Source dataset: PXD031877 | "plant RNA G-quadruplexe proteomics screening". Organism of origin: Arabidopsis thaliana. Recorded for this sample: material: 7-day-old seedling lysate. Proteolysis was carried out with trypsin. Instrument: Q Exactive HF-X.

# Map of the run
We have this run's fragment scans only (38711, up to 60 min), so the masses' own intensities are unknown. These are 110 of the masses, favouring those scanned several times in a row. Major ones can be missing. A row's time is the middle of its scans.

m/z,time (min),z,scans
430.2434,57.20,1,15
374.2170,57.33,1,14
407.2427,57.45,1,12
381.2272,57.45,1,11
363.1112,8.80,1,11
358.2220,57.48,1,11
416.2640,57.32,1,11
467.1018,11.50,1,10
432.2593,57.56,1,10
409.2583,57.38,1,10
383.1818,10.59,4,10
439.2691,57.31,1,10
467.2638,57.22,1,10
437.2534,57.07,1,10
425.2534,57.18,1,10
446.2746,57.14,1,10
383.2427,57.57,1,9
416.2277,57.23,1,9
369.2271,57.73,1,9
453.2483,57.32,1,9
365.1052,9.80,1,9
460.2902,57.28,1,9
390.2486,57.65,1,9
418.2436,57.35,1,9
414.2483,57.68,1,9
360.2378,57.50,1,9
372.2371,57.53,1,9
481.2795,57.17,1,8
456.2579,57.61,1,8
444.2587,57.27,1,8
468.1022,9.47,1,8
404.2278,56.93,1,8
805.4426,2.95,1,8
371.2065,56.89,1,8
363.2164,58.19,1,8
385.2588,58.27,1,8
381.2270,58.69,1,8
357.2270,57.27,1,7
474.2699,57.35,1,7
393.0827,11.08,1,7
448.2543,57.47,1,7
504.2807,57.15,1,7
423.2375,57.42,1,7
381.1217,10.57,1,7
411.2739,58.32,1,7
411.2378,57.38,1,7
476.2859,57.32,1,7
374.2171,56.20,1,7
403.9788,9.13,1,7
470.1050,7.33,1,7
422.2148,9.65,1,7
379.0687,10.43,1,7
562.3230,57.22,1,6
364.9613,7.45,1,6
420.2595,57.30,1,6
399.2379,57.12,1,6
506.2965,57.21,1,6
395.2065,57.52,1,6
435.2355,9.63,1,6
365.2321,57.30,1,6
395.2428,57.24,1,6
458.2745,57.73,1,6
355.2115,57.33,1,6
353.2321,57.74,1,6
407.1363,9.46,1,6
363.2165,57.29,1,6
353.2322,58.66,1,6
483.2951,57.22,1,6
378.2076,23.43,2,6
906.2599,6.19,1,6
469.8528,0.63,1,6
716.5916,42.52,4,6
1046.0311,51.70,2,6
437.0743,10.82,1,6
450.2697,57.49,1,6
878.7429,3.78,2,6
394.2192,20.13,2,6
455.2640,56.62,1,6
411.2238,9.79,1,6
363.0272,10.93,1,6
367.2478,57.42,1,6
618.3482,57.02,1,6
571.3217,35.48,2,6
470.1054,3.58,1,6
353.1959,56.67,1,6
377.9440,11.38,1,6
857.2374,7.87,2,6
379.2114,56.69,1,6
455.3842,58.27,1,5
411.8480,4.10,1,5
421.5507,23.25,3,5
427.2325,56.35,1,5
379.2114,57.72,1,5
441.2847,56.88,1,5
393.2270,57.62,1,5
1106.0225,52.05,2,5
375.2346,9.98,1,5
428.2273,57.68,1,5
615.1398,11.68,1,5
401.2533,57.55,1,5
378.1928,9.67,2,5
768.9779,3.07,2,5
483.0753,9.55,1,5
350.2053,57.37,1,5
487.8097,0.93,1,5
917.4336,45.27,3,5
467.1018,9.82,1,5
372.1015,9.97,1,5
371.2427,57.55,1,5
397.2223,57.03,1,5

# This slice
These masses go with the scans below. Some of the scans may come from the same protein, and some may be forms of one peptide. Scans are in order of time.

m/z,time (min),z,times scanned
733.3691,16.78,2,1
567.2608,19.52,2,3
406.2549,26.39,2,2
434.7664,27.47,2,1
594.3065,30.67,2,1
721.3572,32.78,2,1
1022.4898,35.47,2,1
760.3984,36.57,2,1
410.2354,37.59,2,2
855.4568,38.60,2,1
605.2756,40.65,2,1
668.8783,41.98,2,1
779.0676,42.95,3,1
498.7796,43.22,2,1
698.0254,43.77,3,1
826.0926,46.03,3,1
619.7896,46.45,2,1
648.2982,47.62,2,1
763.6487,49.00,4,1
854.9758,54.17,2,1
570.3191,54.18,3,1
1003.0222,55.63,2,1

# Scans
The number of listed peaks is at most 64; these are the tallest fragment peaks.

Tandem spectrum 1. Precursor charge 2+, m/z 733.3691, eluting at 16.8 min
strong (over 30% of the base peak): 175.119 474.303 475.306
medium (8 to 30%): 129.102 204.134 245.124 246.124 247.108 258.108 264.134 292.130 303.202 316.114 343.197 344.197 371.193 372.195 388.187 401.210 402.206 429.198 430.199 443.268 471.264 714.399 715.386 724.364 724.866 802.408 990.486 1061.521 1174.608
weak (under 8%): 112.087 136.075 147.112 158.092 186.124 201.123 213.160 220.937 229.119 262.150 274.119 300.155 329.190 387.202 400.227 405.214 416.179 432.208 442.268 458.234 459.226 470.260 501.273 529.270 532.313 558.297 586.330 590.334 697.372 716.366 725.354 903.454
Proposed sequence: QYLASTSEGKPER (confident, 99%)
From: Probable acyl-CoA dehydrogenase IBR3 (IBR3, Q8RWZ3)
Identified fragments: y1 175.12 | y3 401.21 | y5 586.33 | y6 715.39 | y7 802.41 | y8 903.45 | y9 990.49 | y10 1061.52 | y11 1174.61 | b2 292.13 | b3 405.21 | y1-NH3 158.09 | y6-H2O 697.37 | b2-H2O 274.12 | b3-H2O 387.20 | b3-NH3 388.19 | b4-H2O 458.23 | b4-NH3 459.23 | a2 264.13 | precursor-H2O++ 724.36 | precursor-NH3++ 724.87 | imm R-NH3 112.09 | imm Y 136.08

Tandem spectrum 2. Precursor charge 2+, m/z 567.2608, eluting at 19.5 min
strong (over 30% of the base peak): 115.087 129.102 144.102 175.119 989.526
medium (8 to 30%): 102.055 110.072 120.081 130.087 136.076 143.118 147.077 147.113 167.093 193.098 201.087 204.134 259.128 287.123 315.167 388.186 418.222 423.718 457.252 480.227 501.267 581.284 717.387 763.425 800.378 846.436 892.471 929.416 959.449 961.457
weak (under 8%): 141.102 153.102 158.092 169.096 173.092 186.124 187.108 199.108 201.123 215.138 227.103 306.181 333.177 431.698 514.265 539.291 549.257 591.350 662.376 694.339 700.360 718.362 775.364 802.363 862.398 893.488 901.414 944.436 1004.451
Proposed sequence: SSPSH(cam)YGWR (fairly confident, 90%)
From: Probable pectate lyase 20 (At5g48900, Q93WF1) (or a close relative)
Identified fragments: y1 175.12 | y3 418.22 | y4 581.28 | y5 775.36 | y5++ 388.19 | y6 862.40 | y6++ 431.70 | y7 959.45 | y7++ 480.23 | y1-NH3 158.09 | a2 147.08 | imm H 110.07 | imm Y 136.08

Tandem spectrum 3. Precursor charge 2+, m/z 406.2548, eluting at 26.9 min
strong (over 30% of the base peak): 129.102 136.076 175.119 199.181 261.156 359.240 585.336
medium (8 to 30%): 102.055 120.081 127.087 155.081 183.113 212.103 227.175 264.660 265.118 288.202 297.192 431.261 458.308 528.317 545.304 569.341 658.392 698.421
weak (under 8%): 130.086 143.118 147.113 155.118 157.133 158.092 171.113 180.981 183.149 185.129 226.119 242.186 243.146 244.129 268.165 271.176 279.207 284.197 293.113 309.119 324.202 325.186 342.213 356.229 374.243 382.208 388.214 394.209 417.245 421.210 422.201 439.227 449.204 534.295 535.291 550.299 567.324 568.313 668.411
Proposed sequence: LLGPGLNK (confident, 99%)
From: Large ribosomal subunit protein uL1z (RPL10AA, Q8VZB9) (or a close relative)
Identified fragments: y1 147.11 | y2 261.16 | y3 374.24 | y4 431.26 | y5 528.32 | y5++ 264.66 | y6 585.34 | y7 698.42 | b2 227.18 | b3 284.20 | y1-H2O 129.10 | y1-NH3 130.09 | y2-H2O 243.15 | y2-NH3 244.13 | y3-H2O 356.23 | y6-NH3 568.31 | a2 199.18 | int GPG 212.10 | int LGP 268.17 | int LGPG 325.19 | int PGLN 382.21

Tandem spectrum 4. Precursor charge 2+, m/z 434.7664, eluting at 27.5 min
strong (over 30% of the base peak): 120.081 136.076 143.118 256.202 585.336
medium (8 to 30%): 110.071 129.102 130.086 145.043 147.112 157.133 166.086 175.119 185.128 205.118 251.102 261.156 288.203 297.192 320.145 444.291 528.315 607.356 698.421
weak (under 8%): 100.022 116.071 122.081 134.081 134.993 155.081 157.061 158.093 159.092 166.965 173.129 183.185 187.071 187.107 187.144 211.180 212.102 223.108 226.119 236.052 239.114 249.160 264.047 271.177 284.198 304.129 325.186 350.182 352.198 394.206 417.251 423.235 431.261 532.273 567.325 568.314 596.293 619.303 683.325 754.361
Proposed sequence: (cam)-LLGPGLNK (tentative, 45%); or (cam)-ILGPGLNK (tentative, 45%); or none of these (doubtful, 10%)
The I/L forms fit the peaks equally well.
From: Large ribosomal subunit protein uL1z (RPL10AA, Q8VZB9) (or a close relative)
Identified fragments (first sequence): y1 147.11 | y2 261.16 | y4 431.26 | y5 528.32 | y6 585.34 | y7 698.42 | b2 284.20 | y1-H2O 129.10 | y1-NH3 130.09 | y6-NH3 568.31 | a1 143.12 | a2 256.20 | int GPG 212.10 | int LGPG 325.19

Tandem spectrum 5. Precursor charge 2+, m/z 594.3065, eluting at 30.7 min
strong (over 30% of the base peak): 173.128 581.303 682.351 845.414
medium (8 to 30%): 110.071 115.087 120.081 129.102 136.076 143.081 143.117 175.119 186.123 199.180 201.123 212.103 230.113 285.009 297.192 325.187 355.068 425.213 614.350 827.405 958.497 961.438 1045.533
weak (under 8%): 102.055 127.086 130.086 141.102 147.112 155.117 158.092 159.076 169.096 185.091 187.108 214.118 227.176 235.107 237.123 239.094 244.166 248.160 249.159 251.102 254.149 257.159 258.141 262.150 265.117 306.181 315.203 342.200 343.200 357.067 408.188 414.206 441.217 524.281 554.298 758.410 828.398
Proposed sequence: AASIYTGVYSR (confident, 99%)
From: Probable acyl-CoA dehydrogenase IBR3 (IBR3, Q8RWZ3)
Identified fragments: y1 175.12 | y2 262.15 | y3 425.21 | y4 524.28 | y5 581.30 | y6 682.35 | y7 845.41 | y8 958.50 | y9 1045.53 | b2 143.08 | b3 230.11 | b4 343.20 | y1-NH3 158.09 | y3-NH3 408.19 | y7-H2O 827.41 | y7-H2O++ 414.21 | b3-H2O 212.10 | b4-H2O 325.19 | a2 115.09 | a4 315.20 | int AS 159.08 | int SI-CO 173.13 | int SI 201.12 | int YT-CO 237.12 | int YS 251.10 | int YT 265.12 | imm Y 136.08

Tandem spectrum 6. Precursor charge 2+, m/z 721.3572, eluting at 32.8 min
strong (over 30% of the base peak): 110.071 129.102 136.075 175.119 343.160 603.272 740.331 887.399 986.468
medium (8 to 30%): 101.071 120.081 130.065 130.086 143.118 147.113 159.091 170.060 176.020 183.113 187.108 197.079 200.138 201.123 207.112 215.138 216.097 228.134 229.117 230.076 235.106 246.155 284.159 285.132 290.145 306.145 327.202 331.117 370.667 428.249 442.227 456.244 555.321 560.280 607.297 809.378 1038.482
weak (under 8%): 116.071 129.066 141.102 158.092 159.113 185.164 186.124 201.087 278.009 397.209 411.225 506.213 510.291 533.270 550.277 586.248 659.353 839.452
Proposed sequence: IDNLVFHPSEDR (confident, 99%)
From: Probable acyl-CoA dehydrogenase IBR3 (IBR3, Q8RWZ3)
Identified fragments: y1 175.12 | y2 290.15 | y5 603.27 | y6 740.33 | y6++ 370.67 | y7 887.40 | y8 986.47 | y9++ 550.28 | y10++ 607.30 | b2 229.12 | b3 343.16 | b4 456.24 | y1-NH3 158.09 | y5-NH3 586.25 | a2 201.12 | a4 428.25 | int NL-CO 200.14 | int NL 228.13 | int DN 230.08 | int FH 285.13 | int NLV 327.20 | int DNLV 442.23 | imm H 110.07 | imm F 120.08

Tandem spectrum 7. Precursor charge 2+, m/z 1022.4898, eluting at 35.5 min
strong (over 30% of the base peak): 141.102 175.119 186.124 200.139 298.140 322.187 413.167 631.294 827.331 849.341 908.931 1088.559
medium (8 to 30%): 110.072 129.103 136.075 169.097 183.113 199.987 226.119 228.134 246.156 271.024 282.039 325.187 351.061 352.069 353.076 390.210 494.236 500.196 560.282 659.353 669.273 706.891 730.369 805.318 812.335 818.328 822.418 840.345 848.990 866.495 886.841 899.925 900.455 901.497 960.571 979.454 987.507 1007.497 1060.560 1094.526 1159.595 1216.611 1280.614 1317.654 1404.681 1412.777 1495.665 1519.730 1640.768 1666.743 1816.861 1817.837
Proposed sequence: NIPAEDSTGATSGLVHGDFR (confident, 99%)
From: Probable acyl-CoA dehydrogenase IBR3 (IBR3, Q8RWZ3)
Identified fragments: y1 175.12 | y2 322.19 | y4 494.24 | y5 631.29 | y6 730.37 | y8 900.46 | y9 987.51 | y10 1088.56 | y11 1159.60 | y12 1216.61 | y13 1317.65 | y14 1404.68 | y15 1519.73 | y18 1816.86 | y18++ 908.93 | b2 228.13 | b3 325.19 | y18-H2O++ 899.93 | a2 200.14 | int PA-CO 141.10 | int PA 169.10 | int PAE 298.14 | int PAED 413.17 | int PAEDS 500.20 | imm H 110.07

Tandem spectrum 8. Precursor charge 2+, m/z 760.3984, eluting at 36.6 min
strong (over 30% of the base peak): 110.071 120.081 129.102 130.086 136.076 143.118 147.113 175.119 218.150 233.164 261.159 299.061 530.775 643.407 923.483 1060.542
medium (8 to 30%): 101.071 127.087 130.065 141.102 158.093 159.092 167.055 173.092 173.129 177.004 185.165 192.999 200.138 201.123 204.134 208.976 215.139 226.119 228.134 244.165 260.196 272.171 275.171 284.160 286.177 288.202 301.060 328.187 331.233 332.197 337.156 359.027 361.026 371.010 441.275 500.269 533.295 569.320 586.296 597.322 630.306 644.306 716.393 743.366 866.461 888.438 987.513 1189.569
Proposed sequence: FIAQHGSFVSDLAK (confident, 99%)
From: Probable acyl-CoA dehydrogenase IBR3 (IBR3, Q8RWZ3)
Identified fragments: y1 147.11 | y2 218.15 | y3 331.23 | y5 533.30 | y8 866.46 | y9 923.48 | y10 1060.54 | y10++ 530.78 | b2 261.16 | b3 332.20 | b8 888.44 | b9 987.51 | b11 1189.57 | y1-H2O 129.10 | y1-NH3 130.09 | y2-H2O 200.14 | y2-NH3 201.12 | y11-NH3++ 586.30 | a2 233.16 | imm Q 101.07 | imm H 110.07 | imm F 120.08

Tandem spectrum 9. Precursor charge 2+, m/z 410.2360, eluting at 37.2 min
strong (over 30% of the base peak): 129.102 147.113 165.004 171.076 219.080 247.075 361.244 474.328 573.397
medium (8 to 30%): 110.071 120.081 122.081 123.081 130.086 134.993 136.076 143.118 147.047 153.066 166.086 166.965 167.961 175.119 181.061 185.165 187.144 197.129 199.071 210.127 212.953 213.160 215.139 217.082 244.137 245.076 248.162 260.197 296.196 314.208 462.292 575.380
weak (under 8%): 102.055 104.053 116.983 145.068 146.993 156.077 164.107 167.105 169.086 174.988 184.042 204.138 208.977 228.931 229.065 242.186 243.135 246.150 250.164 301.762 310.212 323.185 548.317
Proposed sequence: DMVITLK (fairly confident, 85%); or none of these (doubtful, 15%)
From: Probable pectate lyase 20 (At5g48900, Q93WF1) (or a close relative)
Identified fragments: y1 147.11 | y2 260.20 | y3 361.24 | y4 474.33 | y5 573.40 | b2 247.08 | y1-H2O 129.10 | y1-NH3 130.09 | y2-H2O 242.19 | b2-H2O 229.07 | a2 219.08 | int VIT-H2O 296.20 | int VIT 314.21 | imm M 104.05

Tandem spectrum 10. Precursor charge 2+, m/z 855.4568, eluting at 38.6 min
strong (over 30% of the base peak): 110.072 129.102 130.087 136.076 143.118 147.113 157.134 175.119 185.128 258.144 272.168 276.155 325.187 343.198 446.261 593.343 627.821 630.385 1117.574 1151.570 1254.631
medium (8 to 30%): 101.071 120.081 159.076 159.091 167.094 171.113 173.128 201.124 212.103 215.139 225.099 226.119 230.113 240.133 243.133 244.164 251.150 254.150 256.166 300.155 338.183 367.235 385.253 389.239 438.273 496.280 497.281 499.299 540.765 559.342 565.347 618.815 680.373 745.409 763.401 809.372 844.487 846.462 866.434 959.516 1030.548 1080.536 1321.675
Proposed sequence: ALASLHSADVDAIGLEK (confident, 99%)
From: Probable acyl-CoA dehydrogenase IBR3 (IBR3, Q8RWZ3)
Identified fragments: y1 147.11 | y2 276.16 | y3 389.24 | y4 446.26 | y5 559.34 | y6 630.39 | y7 745.41 | y8 844.49 | y9 959.52 | y10 1030.55 | y11 1117.57 | y12 1254.63 | y12++ 627.82 | y15++ 763.40 | b2 185.13 | b3 256.17 | b4 343.20 | b6 593.34 | b7 680.37 | b9 866.43 | b11 1080.54 | b11++ 540.77 | b12 1151.57 | b14 1321.68 | y1-H2O 129.10 | y1-NH3 130.09 | y2-H2O 258.14 | y12-H2O++ 618.82 | b4-H2O 325.19 | b5-H2O 438.27 | a2 157.13 | a6 565.35 | precursor-H2O++ 846.46 | int IG-CO 143.12 | int AS 159.08 | int IG 171.11 | int SL-CO 173.13 | int SL 201.12 | int LE-CO 215.14 | int HS 225.10 | int LE 243.13 | int LH 251.15 | int DAI 300.16 | int SLH 338.18 | imm H 110.07

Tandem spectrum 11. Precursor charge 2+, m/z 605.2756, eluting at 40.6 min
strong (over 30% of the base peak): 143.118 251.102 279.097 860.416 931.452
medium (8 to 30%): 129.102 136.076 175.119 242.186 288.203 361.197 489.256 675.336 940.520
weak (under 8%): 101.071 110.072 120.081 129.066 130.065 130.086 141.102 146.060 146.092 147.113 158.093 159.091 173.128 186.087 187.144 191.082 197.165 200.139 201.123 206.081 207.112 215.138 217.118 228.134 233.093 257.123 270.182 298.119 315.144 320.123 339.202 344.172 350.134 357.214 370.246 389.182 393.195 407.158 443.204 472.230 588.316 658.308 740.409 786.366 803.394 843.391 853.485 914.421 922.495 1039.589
Proposed sequence: DYAGQWQWR (confident, 99%)
From: Probable pectate lyase 20 (At5g48900, Q93WF1)
Identified fragments: y1 175.12 | y2 361.20 | y3 489.26 | y4 675.34 | y5 803.39 | y6 860.42 | y7 931.45 | b2 279.10 | b3 350.13 | b4 407.16 | y1-NH3 158.09 | y2-NH3 344.17 | y3-NH3 472.23 | y4-NH3 658.31 | y5-NH3 786.37 | y6-NH3 843.39 | y7-NH3 914.42 | a2 251.10 | int AG 129.07 | int GQ 186.09 | int AGQ 257.12 | int QW 315.14 | int QWQ 443.20 | imm Q 101.07 | imm Y 136.08 | imm W 159.09

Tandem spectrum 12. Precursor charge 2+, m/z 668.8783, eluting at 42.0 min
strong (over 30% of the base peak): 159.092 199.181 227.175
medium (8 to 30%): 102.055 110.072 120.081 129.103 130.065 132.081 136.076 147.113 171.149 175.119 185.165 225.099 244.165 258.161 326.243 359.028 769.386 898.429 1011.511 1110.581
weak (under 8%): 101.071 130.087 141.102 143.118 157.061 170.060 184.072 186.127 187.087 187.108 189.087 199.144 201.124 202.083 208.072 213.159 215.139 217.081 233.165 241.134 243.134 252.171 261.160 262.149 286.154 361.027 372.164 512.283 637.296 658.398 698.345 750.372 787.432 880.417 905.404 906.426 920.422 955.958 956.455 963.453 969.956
Proposed sequence: LLVLEAADHLDK (confident, 99%)
From: Probable acyl-CoA dehydrogenase IBR3 (IBR3, Q8RWZ3)
Identified fragments: y1 147.11 | y4 512.28 | y6 698.35 | y7 769.39 | y8 898.43 | y9 1011.51 | y10 1110.58 | b2 227.18 | b3 326.24 | y1-H2O 129.10 | y1-NH3 130.09 | y8-H2O 880.42 | a2 199.18 | imm E 102.06 | imm H 110.07

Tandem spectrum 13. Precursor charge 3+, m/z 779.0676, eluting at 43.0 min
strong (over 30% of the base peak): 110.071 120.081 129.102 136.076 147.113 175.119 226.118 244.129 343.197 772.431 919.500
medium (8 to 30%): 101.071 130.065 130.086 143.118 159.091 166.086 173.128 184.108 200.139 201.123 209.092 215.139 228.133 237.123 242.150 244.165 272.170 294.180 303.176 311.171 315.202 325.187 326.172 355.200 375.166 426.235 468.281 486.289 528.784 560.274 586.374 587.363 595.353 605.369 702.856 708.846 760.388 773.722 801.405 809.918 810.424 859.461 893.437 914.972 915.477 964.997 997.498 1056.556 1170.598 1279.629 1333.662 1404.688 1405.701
Proposed sequence: DKVM(ox)QVTIAYNHFGEGLIQR (confident, 99%)
From: Probable pectate lyase 20 (At5g48900, Q93WF1) (or a close relative)
Identified fragments: y1 175.12 | y2 303.18 | y5 586.37 | y7 772.43 | y8 919.50 | y9 1056.56 | y9++ 528.78 | y10 1170.60 | y11 1333.66 | y12 1404.69 | y12++ 702.86 | y14++ 809.92 | y15++ 859.46 | b2 244.13 | b3 343.20 | b11 1279.63 | b12++ 708.85 | y14-NH3++ 801.41 | y16-NH3++ 914.97 | b2-H2O 226.12 | b3-H2O 325.19 | b3-NH3 326.17 | b4-CH4SO 426.24 | a3 315.20 | int VT-CO 173.13 | int QV-CO 200.14 | int VT 201.12 | int TI 215.14 | int QV 228.13 | int IQ 242.15 | int VM(ox)Q 375.17 | imm Q 101.07 | imm H 110.07 | imm F 120.08 | imm Y 136.08 | y14++ M+1 810.42 | y16-NH3++ M+1 915.48 | y12 M+1 1405.70

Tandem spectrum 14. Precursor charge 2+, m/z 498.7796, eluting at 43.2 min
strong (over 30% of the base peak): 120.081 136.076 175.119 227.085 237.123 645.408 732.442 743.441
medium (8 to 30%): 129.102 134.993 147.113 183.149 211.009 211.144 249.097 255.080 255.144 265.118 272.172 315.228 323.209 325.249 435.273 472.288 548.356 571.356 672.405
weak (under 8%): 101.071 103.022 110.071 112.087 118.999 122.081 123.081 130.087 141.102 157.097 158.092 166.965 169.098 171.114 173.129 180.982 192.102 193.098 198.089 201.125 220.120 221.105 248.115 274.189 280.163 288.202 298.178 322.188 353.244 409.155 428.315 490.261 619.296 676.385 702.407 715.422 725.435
Proposed sequence: TYSPLIFR (confident, 99%)
From: Pyrophosphate-energized membrane proton pump 2 (AVPL1, Q56ZN6)
Identified fragments: y1 175.12 | y2 322.19 | y3 435.27 | y4 548.36 | y5 645.41 | y5++ 323.21 | y6 732.44 | b2 265.12 | y1-NH3 158.09 | y6-NH3 715.42 | a2 237.12 | int PL-CO 183.15 | int PL 211.14 | int SPL 298.18 | imm R-NH3 112.09 | imm F 120.08 | imm Y 136.08

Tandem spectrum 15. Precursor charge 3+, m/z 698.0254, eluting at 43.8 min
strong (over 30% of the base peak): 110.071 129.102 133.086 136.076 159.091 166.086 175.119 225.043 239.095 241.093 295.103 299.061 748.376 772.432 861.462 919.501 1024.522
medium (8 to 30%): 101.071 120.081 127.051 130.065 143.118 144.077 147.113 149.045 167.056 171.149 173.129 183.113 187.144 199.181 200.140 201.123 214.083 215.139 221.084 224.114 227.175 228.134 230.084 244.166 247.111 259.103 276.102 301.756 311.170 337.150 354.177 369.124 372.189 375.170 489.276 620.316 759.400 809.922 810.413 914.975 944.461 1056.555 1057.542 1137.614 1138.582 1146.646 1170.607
Relative to scan 13, the neutral mass is about 243.13 Da lighter. Recurring here: that scan's y1, y7, y8, y9, y10 and y14++.
Proposed sequence: VM(ox)QVTIAYNHFGEGLIQR (confident, 99%)
From: Probable pectate lyase 20 (At5g48900, Q93WF1) (or a close relative)
Identified fragments: y1 175.12 | y7 772.43 | y8 919.50 | y9 1056.56 | y10 1170.61 | y14++ 809.92 | b2 247.11 | b3 375.17 | y16-NH3++ 914.98 | b2-CH4SO 183.11 | b3-CH4SO 311.17 | imm Q 101.07 | imm H 110.07 | imm F 120.08 | imm Y 136.08

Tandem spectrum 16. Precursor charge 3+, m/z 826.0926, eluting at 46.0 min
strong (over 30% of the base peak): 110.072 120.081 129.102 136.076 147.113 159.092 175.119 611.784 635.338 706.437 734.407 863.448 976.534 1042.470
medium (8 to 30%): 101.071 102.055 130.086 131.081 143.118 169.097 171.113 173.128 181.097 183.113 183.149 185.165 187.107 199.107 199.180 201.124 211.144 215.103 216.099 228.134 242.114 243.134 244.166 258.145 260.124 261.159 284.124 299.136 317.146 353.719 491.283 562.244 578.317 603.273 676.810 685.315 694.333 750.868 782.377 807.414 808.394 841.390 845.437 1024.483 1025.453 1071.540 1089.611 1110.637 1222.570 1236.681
Proposed sequence: VSQFGHGQSNPTFLIEVGSGSSLK (fairly confident, 90%)
From: Probable acyl-CoA dehydrogenase IBR3 (IBR3, Q8RWZ3)
Identified fragments: y1 147.11 | y5 491.28 | y6 578.32 | y7 635.34 | y8 734.41 | y9 863.45 | y10 976.53 | y11 1089.61 | y12 1236.68 | b2 187.11 | b8 841.39 | b10 1042.47 | b13++ 694.33 | b14++ 750.87 | b15++ 807.41 | y1-H2O 129.10 | y1-NH3 130.09 | y9-H2O 845.44 | b2-H2O 169.10 | b10-NH3 1025.45 | b12-H2O 1222.57 | b12-H2O++ 611.78 | b13-H2O++ 685.32 | int PT-CO 171.11 | int SL-CO 173.13 | int PT-H2O 181.10 | int SL-H2O 183.11 | int PT 199.11 | int SL 201.12 | int SQ 216.10 | int IE 243.13 | int FL 261.16 | int SNP 299.14 | imm Q 101.07 | imm E 102.06 | imm H 110.07 | imm F 120.08

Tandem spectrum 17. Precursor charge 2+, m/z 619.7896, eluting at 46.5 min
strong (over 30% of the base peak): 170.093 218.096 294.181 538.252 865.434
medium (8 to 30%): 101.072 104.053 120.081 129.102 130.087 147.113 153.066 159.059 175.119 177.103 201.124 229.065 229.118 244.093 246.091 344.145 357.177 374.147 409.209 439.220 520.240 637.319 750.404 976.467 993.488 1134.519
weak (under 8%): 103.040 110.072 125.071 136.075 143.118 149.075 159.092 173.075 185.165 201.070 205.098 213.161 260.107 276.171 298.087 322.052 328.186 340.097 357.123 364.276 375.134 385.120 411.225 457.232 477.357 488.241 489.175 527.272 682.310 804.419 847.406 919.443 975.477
Proposed sequence: NMQDLVEDFK (confident, 99%)
Identified fragments: y1 147.11 | y2 294.18 | y3 409.21 | y4 538.25 | y5 637.32 | y6 750.40 | y7 865.43 | y8 993.49 | b2 246.09 | b3 374.15 | b4 489.18 | y1-H2O 129.10 | y1-NH3 130.09 | y2-H2O 276.17 | y4-H2O 520.24 | y8-H2O 975.48 | y8-NH3 976.47 | y8-H2O++ 488.24 | b2-NH3 229.07 | b3-NH3 357.12 | a2 218.10 | int LV-CO 185.17 | int DL-CO 201.12 | int LV 213.16 | int DL 229.12 | int QD 244.09 | int MQ 260.11 | int DLV 328.19 | int VED 344.15 | int QDL 357.18 | int MQD 375.13 | int DLVE 457.23 | imm Q 101.07 | imm M 104.05 | imm F 120.08

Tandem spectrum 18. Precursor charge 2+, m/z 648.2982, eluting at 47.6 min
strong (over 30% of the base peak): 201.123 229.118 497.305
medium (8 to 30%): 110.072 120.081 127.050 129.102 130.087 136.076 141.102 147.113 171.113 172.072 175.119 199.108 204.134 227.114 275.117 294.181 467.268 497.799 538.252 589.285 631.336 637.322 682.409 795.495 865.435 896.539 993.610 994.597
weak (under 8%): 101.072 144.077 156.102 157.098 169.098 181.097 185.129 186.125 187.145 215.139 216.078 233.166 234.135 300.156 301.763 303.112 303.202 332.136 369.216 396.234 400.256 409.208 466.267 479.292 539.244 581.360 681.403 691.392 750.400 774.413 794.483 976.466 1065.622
Compared with scan 17, the neutral mass is about 57.02 Da heavier. Shared peaks include that scan's y1, y2, y3, y4, y5, y6 and y7. Moved by the same mass: scan 17's b2 to 303.11.
Proposed sequence: (cam)-NMQDLVEDFK (fairly confident, 90%)
Identified fragments: y1 147.11 | y2 294.18 | y3 409.21 | y4 538.25 | y5 637.32 | y6 750.40 | y7 865.44 | b1 172.07 | b2 303.11 | y1-H2O 129.10 | y1-NH3 130.09 | y8-NH3 976.47 | a1 144.08 | a2 275.12 | imm Q 101.07 | imm F 120.08

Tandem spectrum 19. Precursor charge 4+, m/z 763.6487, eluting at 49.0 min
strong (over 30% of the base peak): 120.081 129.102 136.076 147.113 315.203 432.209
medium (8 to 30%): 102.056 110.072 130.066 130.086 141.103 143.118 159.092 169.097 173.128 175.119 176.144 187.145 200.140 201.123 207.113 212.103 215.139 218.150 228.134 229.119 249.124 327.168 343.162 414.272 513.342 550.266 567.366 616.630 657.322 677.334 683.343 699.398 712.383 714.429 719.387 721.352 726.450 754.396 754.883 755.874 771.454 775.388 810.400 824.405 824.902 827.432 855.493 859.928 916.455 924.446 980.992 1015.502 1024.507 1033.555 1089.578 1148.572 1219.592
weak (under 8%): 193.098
Proposed sequence: RPLTVFGFDDAPHGHAEISFENVVVPAK via the M+2 peak (confident, 99%)
From: Probable acyl-CoA dehydrogenase IBR3 (IBR3, Q8RWZ3)
Identified fragments: y1 147.11 | y2 218.15 | y3 315.20 | y4 414.27 | y5 513.34 | y7 726.45 | y8 855.49 | y10 1089.58 | b5 567.37 | b6 714.43 | b7 771.45 | b9 1033.56 | b10 1148.57 | b11 1219.59 | b14++ 755.87 | b15++ 824.41 | b16++ 859.93 | b17++ 924.45 | b17+++ 616.63 | b18++ 980.99 | b19++ 1024.51 | b19+++ 683.34 | b21+++ 775.39 | y1-H2O 129.10 | y1-NH3 130.09 | y2-H2O 200.14 | y2-NH3 201.12 | b3-H2O++ 175.12 | b19-H2O++ 1015.50 | int AP-CO 141.10 | int AP 169.10 | int LT-CO 187.15 | int LT 215.14 | int ENV 343.16 | imm E 102.06 | imm H 110.07 | imm F 120.08 | b15++ M+1 824.90

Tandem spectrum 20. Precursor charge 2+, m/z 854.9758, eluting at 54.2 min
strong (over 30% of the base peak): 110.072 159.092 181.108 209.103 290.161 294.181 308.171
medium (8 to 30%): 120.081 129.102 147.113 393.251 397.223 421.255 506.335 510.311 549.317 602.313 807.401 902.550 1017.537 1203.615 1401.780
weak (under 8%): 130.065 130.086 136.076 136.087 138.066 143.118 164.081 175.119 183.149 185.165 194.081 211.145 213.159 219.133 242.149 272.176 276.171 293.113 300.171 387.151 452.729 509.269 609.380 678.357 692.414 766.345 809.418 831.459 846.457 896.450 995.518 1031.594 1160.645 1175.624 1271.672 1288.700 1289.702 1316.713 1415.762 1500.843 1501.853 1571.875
Proposed sequence: HAVIQEEPLWIVFK (confident, 99%)
From: Probable pectate lyase 20 (At5g48900, Q93WF1) (or a close relative)
Identified fragments: y1 147.11 | y2 294.18 | y3 393.25 | y4 506.34 | y5 692.41 | y7 902.55 | y8 1031.59 | y9 1160.65 | y10 1288.70 | y11 1401.78 | y12 1500.84 | y13 1571.88 | b2 209.10 | b3 308.17 | b4 421.26 | b5 549.32 | b6 678.36 | b7 807.40 | b8++ 452.73 | b9 1017.54 | b9++ 509.27 | b10 1203.62 | b10++ 602.31 | b11 1316.71 | b12 1415.76 | y1-H2O 129.10 | y1-NH3 130.09 | y2-H2O 276.17 | y10-NH3 1271.67 | b3-H2O 290.16 | a2 181.11 | a10 1175.62 | precursor-NH3++ 846.46 | int PL-CO 183.15 | int VI-CO 185.17 | int PL 211.15 | int VI 213.16 | int IQ 242.15 | int LW-CO 272.18 | int LW 300.17 | int QEE 387.15 | int PLW 397.22 | int PLWI 510.31 | int PLWIV 609.38 | imm H 110.07 | imm F 120.08 | imm W 159.09 | y10 M+1 1289.70 | y12 M+1 1501.85

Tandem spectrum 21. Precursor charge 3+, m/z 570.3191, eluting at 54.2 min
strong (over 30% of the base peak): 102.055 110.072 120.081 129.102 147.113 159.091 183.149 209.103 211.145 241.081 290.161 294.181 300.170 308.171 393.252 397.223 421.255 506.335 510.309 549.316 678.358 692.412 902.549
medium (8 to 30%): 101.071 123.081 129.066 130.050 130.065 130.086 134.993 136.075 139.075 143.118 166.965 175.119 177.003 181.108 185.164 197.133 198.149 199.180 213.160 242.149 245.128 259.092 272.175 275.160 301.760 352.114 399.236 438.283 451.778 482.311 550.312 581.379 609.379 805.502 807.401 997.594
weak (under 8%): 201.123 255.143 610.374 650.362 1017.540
The same neutral mass as scan 20, in a different charge state and at about the same time. The peaks in common include that scan's b7, b9, y1, y2, y3, y4, y5 and y7.
Proposed sequence: HAVIQEEPLWIVFK (confident, 99%)
From: Probable pectate lyase 20 (At5g48900, Q93WF1) (or a close relative)
Identified fragments: y1 147.11 | y2 294.18 | y3 393.25 | y4 506.34 | y5 692.41 | y6 805.50 | y7 902.55 | y7++ 451.78 | b2 209.10 | b3 308.17 | b4 421.26 | b5 549.32 | b5++ 275.16 | b6 678.36 | b7 807.40 | b9 1017.54 | y1-H2O 129.10 | y1-NH3 130.09 | b3-H2O 290.16 | a2 181.11 | a6 650.36 | int PL-CO 183.15 | int VI-CO 185.16 | int PL 211.15 | int VI 213.16 | int EE-H2O 241.08 | int IQ 242.15 | int EE 259.09 | int LW-CO 272.18 | int LW 300.17 | int PLW 397.22 | int WIV 399.24 | int PLWI 510.31 | int PLWIV 609.38 | imm Q 101.07 | imm E 102.06 | imm H 110.07 | imm F 120.08 | imm W 159.09

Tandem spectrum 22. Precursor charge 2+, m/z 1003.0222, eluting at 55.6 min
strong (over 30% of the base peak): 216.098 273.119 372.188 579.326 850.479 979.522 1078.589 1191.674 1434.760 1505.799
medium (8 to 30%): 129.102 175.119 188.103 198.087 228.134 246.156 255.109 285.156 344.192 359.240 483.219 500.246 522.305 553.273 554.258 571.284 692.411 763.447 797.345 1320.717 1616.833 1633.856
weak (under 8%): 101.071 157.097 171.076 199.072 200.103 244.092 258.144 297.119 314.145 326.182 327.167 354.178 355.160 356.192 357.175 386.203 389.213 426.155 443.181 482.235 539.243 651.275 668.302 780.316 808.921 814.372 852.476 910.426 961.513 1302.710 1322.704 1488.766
Proposed sequence: NTGVQANELVESALGYIAR (confident, 99%)
From: Probable acyl-CoA dehydrogenase IBR3 (IBR3, Q8RWZ3)
Identified fragments: y1 175.12 | y2 246.16 | y3 359.24 | y4 522.31 | y5 579.33 | y6 692.41 | y7 763.45 | y8 850.48 | y9 979.52 | y10 1078.59 | y11 1191.67 | y12 1320.72 | y13 1434.76 | y14 1505.80 | y15 1633.86 | b2 216.10 | b3 273.12 | b4 372.19 | b5 500.25 | b6 571.28 | b8 814.37 | y9-H2O 961.51 | y12-H2O 1302.71 | y14-NH3 1488.77 | y15-NH3 1616.83 | y15-NH3++ 808.92 | b2-H2O 198.09 | b2-NH3 199.07 | b3-H2O 255.11 | b4-H2O 354.18 | b4-NH3 355.16 | b5-H2O 482.24 | b5-NH3 483.22 | b6-H2O 553.27 | b6-NH3 554.26 | b7-NH3 668.30 | b8-NH3 797.35 | b9-NH3 910.43 | a2 188.10 | a4 344.19 | int GV-CO 129.10 | int GV 157.10 | int QA 200.10 | int VQ 228.13 | int NE 244.09 | int TGV 258.14 | int GVQ 285.16 | int QAN 314.15 | int GVQA 356.19 | int NEL 357.18 | int TGVQ 386.20 | imm Q 101.07

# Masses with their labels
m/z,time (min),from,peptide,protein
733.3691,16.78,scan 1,QYLASTSEGKPER,IBR3
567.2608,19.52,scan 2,SSPSH(cam)YGWR,At5g48900 (or a close relative)
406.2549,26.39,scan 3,LLGPGLNK,RPL10AA (or a close relative)
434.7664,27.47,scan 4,(cam)-LLGPGLNK (I or L uncertain),RPL10AA (or a close relative)
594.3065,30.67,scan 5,AASIYTGVYSR,IBR3
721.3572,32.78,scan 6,IDNLVFHPSEDR,IBR3
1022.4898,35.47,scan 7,NIPAEDSTGATSGLVHGDFR,IBR3
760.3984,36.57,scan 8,FIAQHGSFVSDLAK,IBR3
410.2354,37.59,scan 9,DMVITLK,At5g48900 (or a close relative)
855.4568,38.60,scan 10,ALASLHSADVDAIGLEK,IBR3
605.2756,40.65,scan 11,DYAGQWQWR,At5g48900
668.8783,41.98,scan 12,LLVLEAADHLDK,IBR3
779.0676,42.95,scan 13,DKVM(ox)QVTIAYNHFGEGLIQR,At5g48900 (or a close relative)
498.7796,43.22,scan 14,TYSPLIFR,AVPL1
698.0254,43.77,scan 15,VM(ox)QVTIAYNHFGEGLIQR,At5g48900 (or a close relative)
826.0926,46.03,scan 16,VSQFGHGQSNPTFLIEVGSGSSLK,IBR3
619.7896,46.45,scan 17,NMQDLVEDFK,-
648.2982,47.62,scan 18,(cam)-NMQDLVEDFK,-
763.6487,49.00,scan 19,RPLTVFGFDDAPHGHAEISFENVVVPAK via the M+2 peak,IBR3
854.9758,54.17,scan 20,HAVIQEEPLWIVFK,At5g48900 (or a close relative)
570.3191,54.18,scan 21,HAVIQEEPLWIVFK,At5g48900 (or a close relative)
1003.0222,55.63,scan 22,NTGVQANELVESALGYIAR,IBR3

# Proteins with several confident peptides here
- Scans 1, 5, 6, 7, 8, 10, 12, 16, 19 and 22: 10 peptides of Probable acyl-CoA dehydrogenase IBR3 (IBR3, Q8RWZ3). These scans cover residues 43-66, 154-170, 188-200, 214-245, 329-339, 353-371, 633-660, 712-725 and 735-746 of its 824 residues.
- Scans 2, 9, 11, 13, 15, 20 and 21: 6 peptides of Probable pectate lyase 20 (At5g48900, Q93WF1). These scans cover residues 128-141, 143-149, 203-211, 276-295 and 349-357 of its 417 residues. 5 of the peptides could also come from a close relative.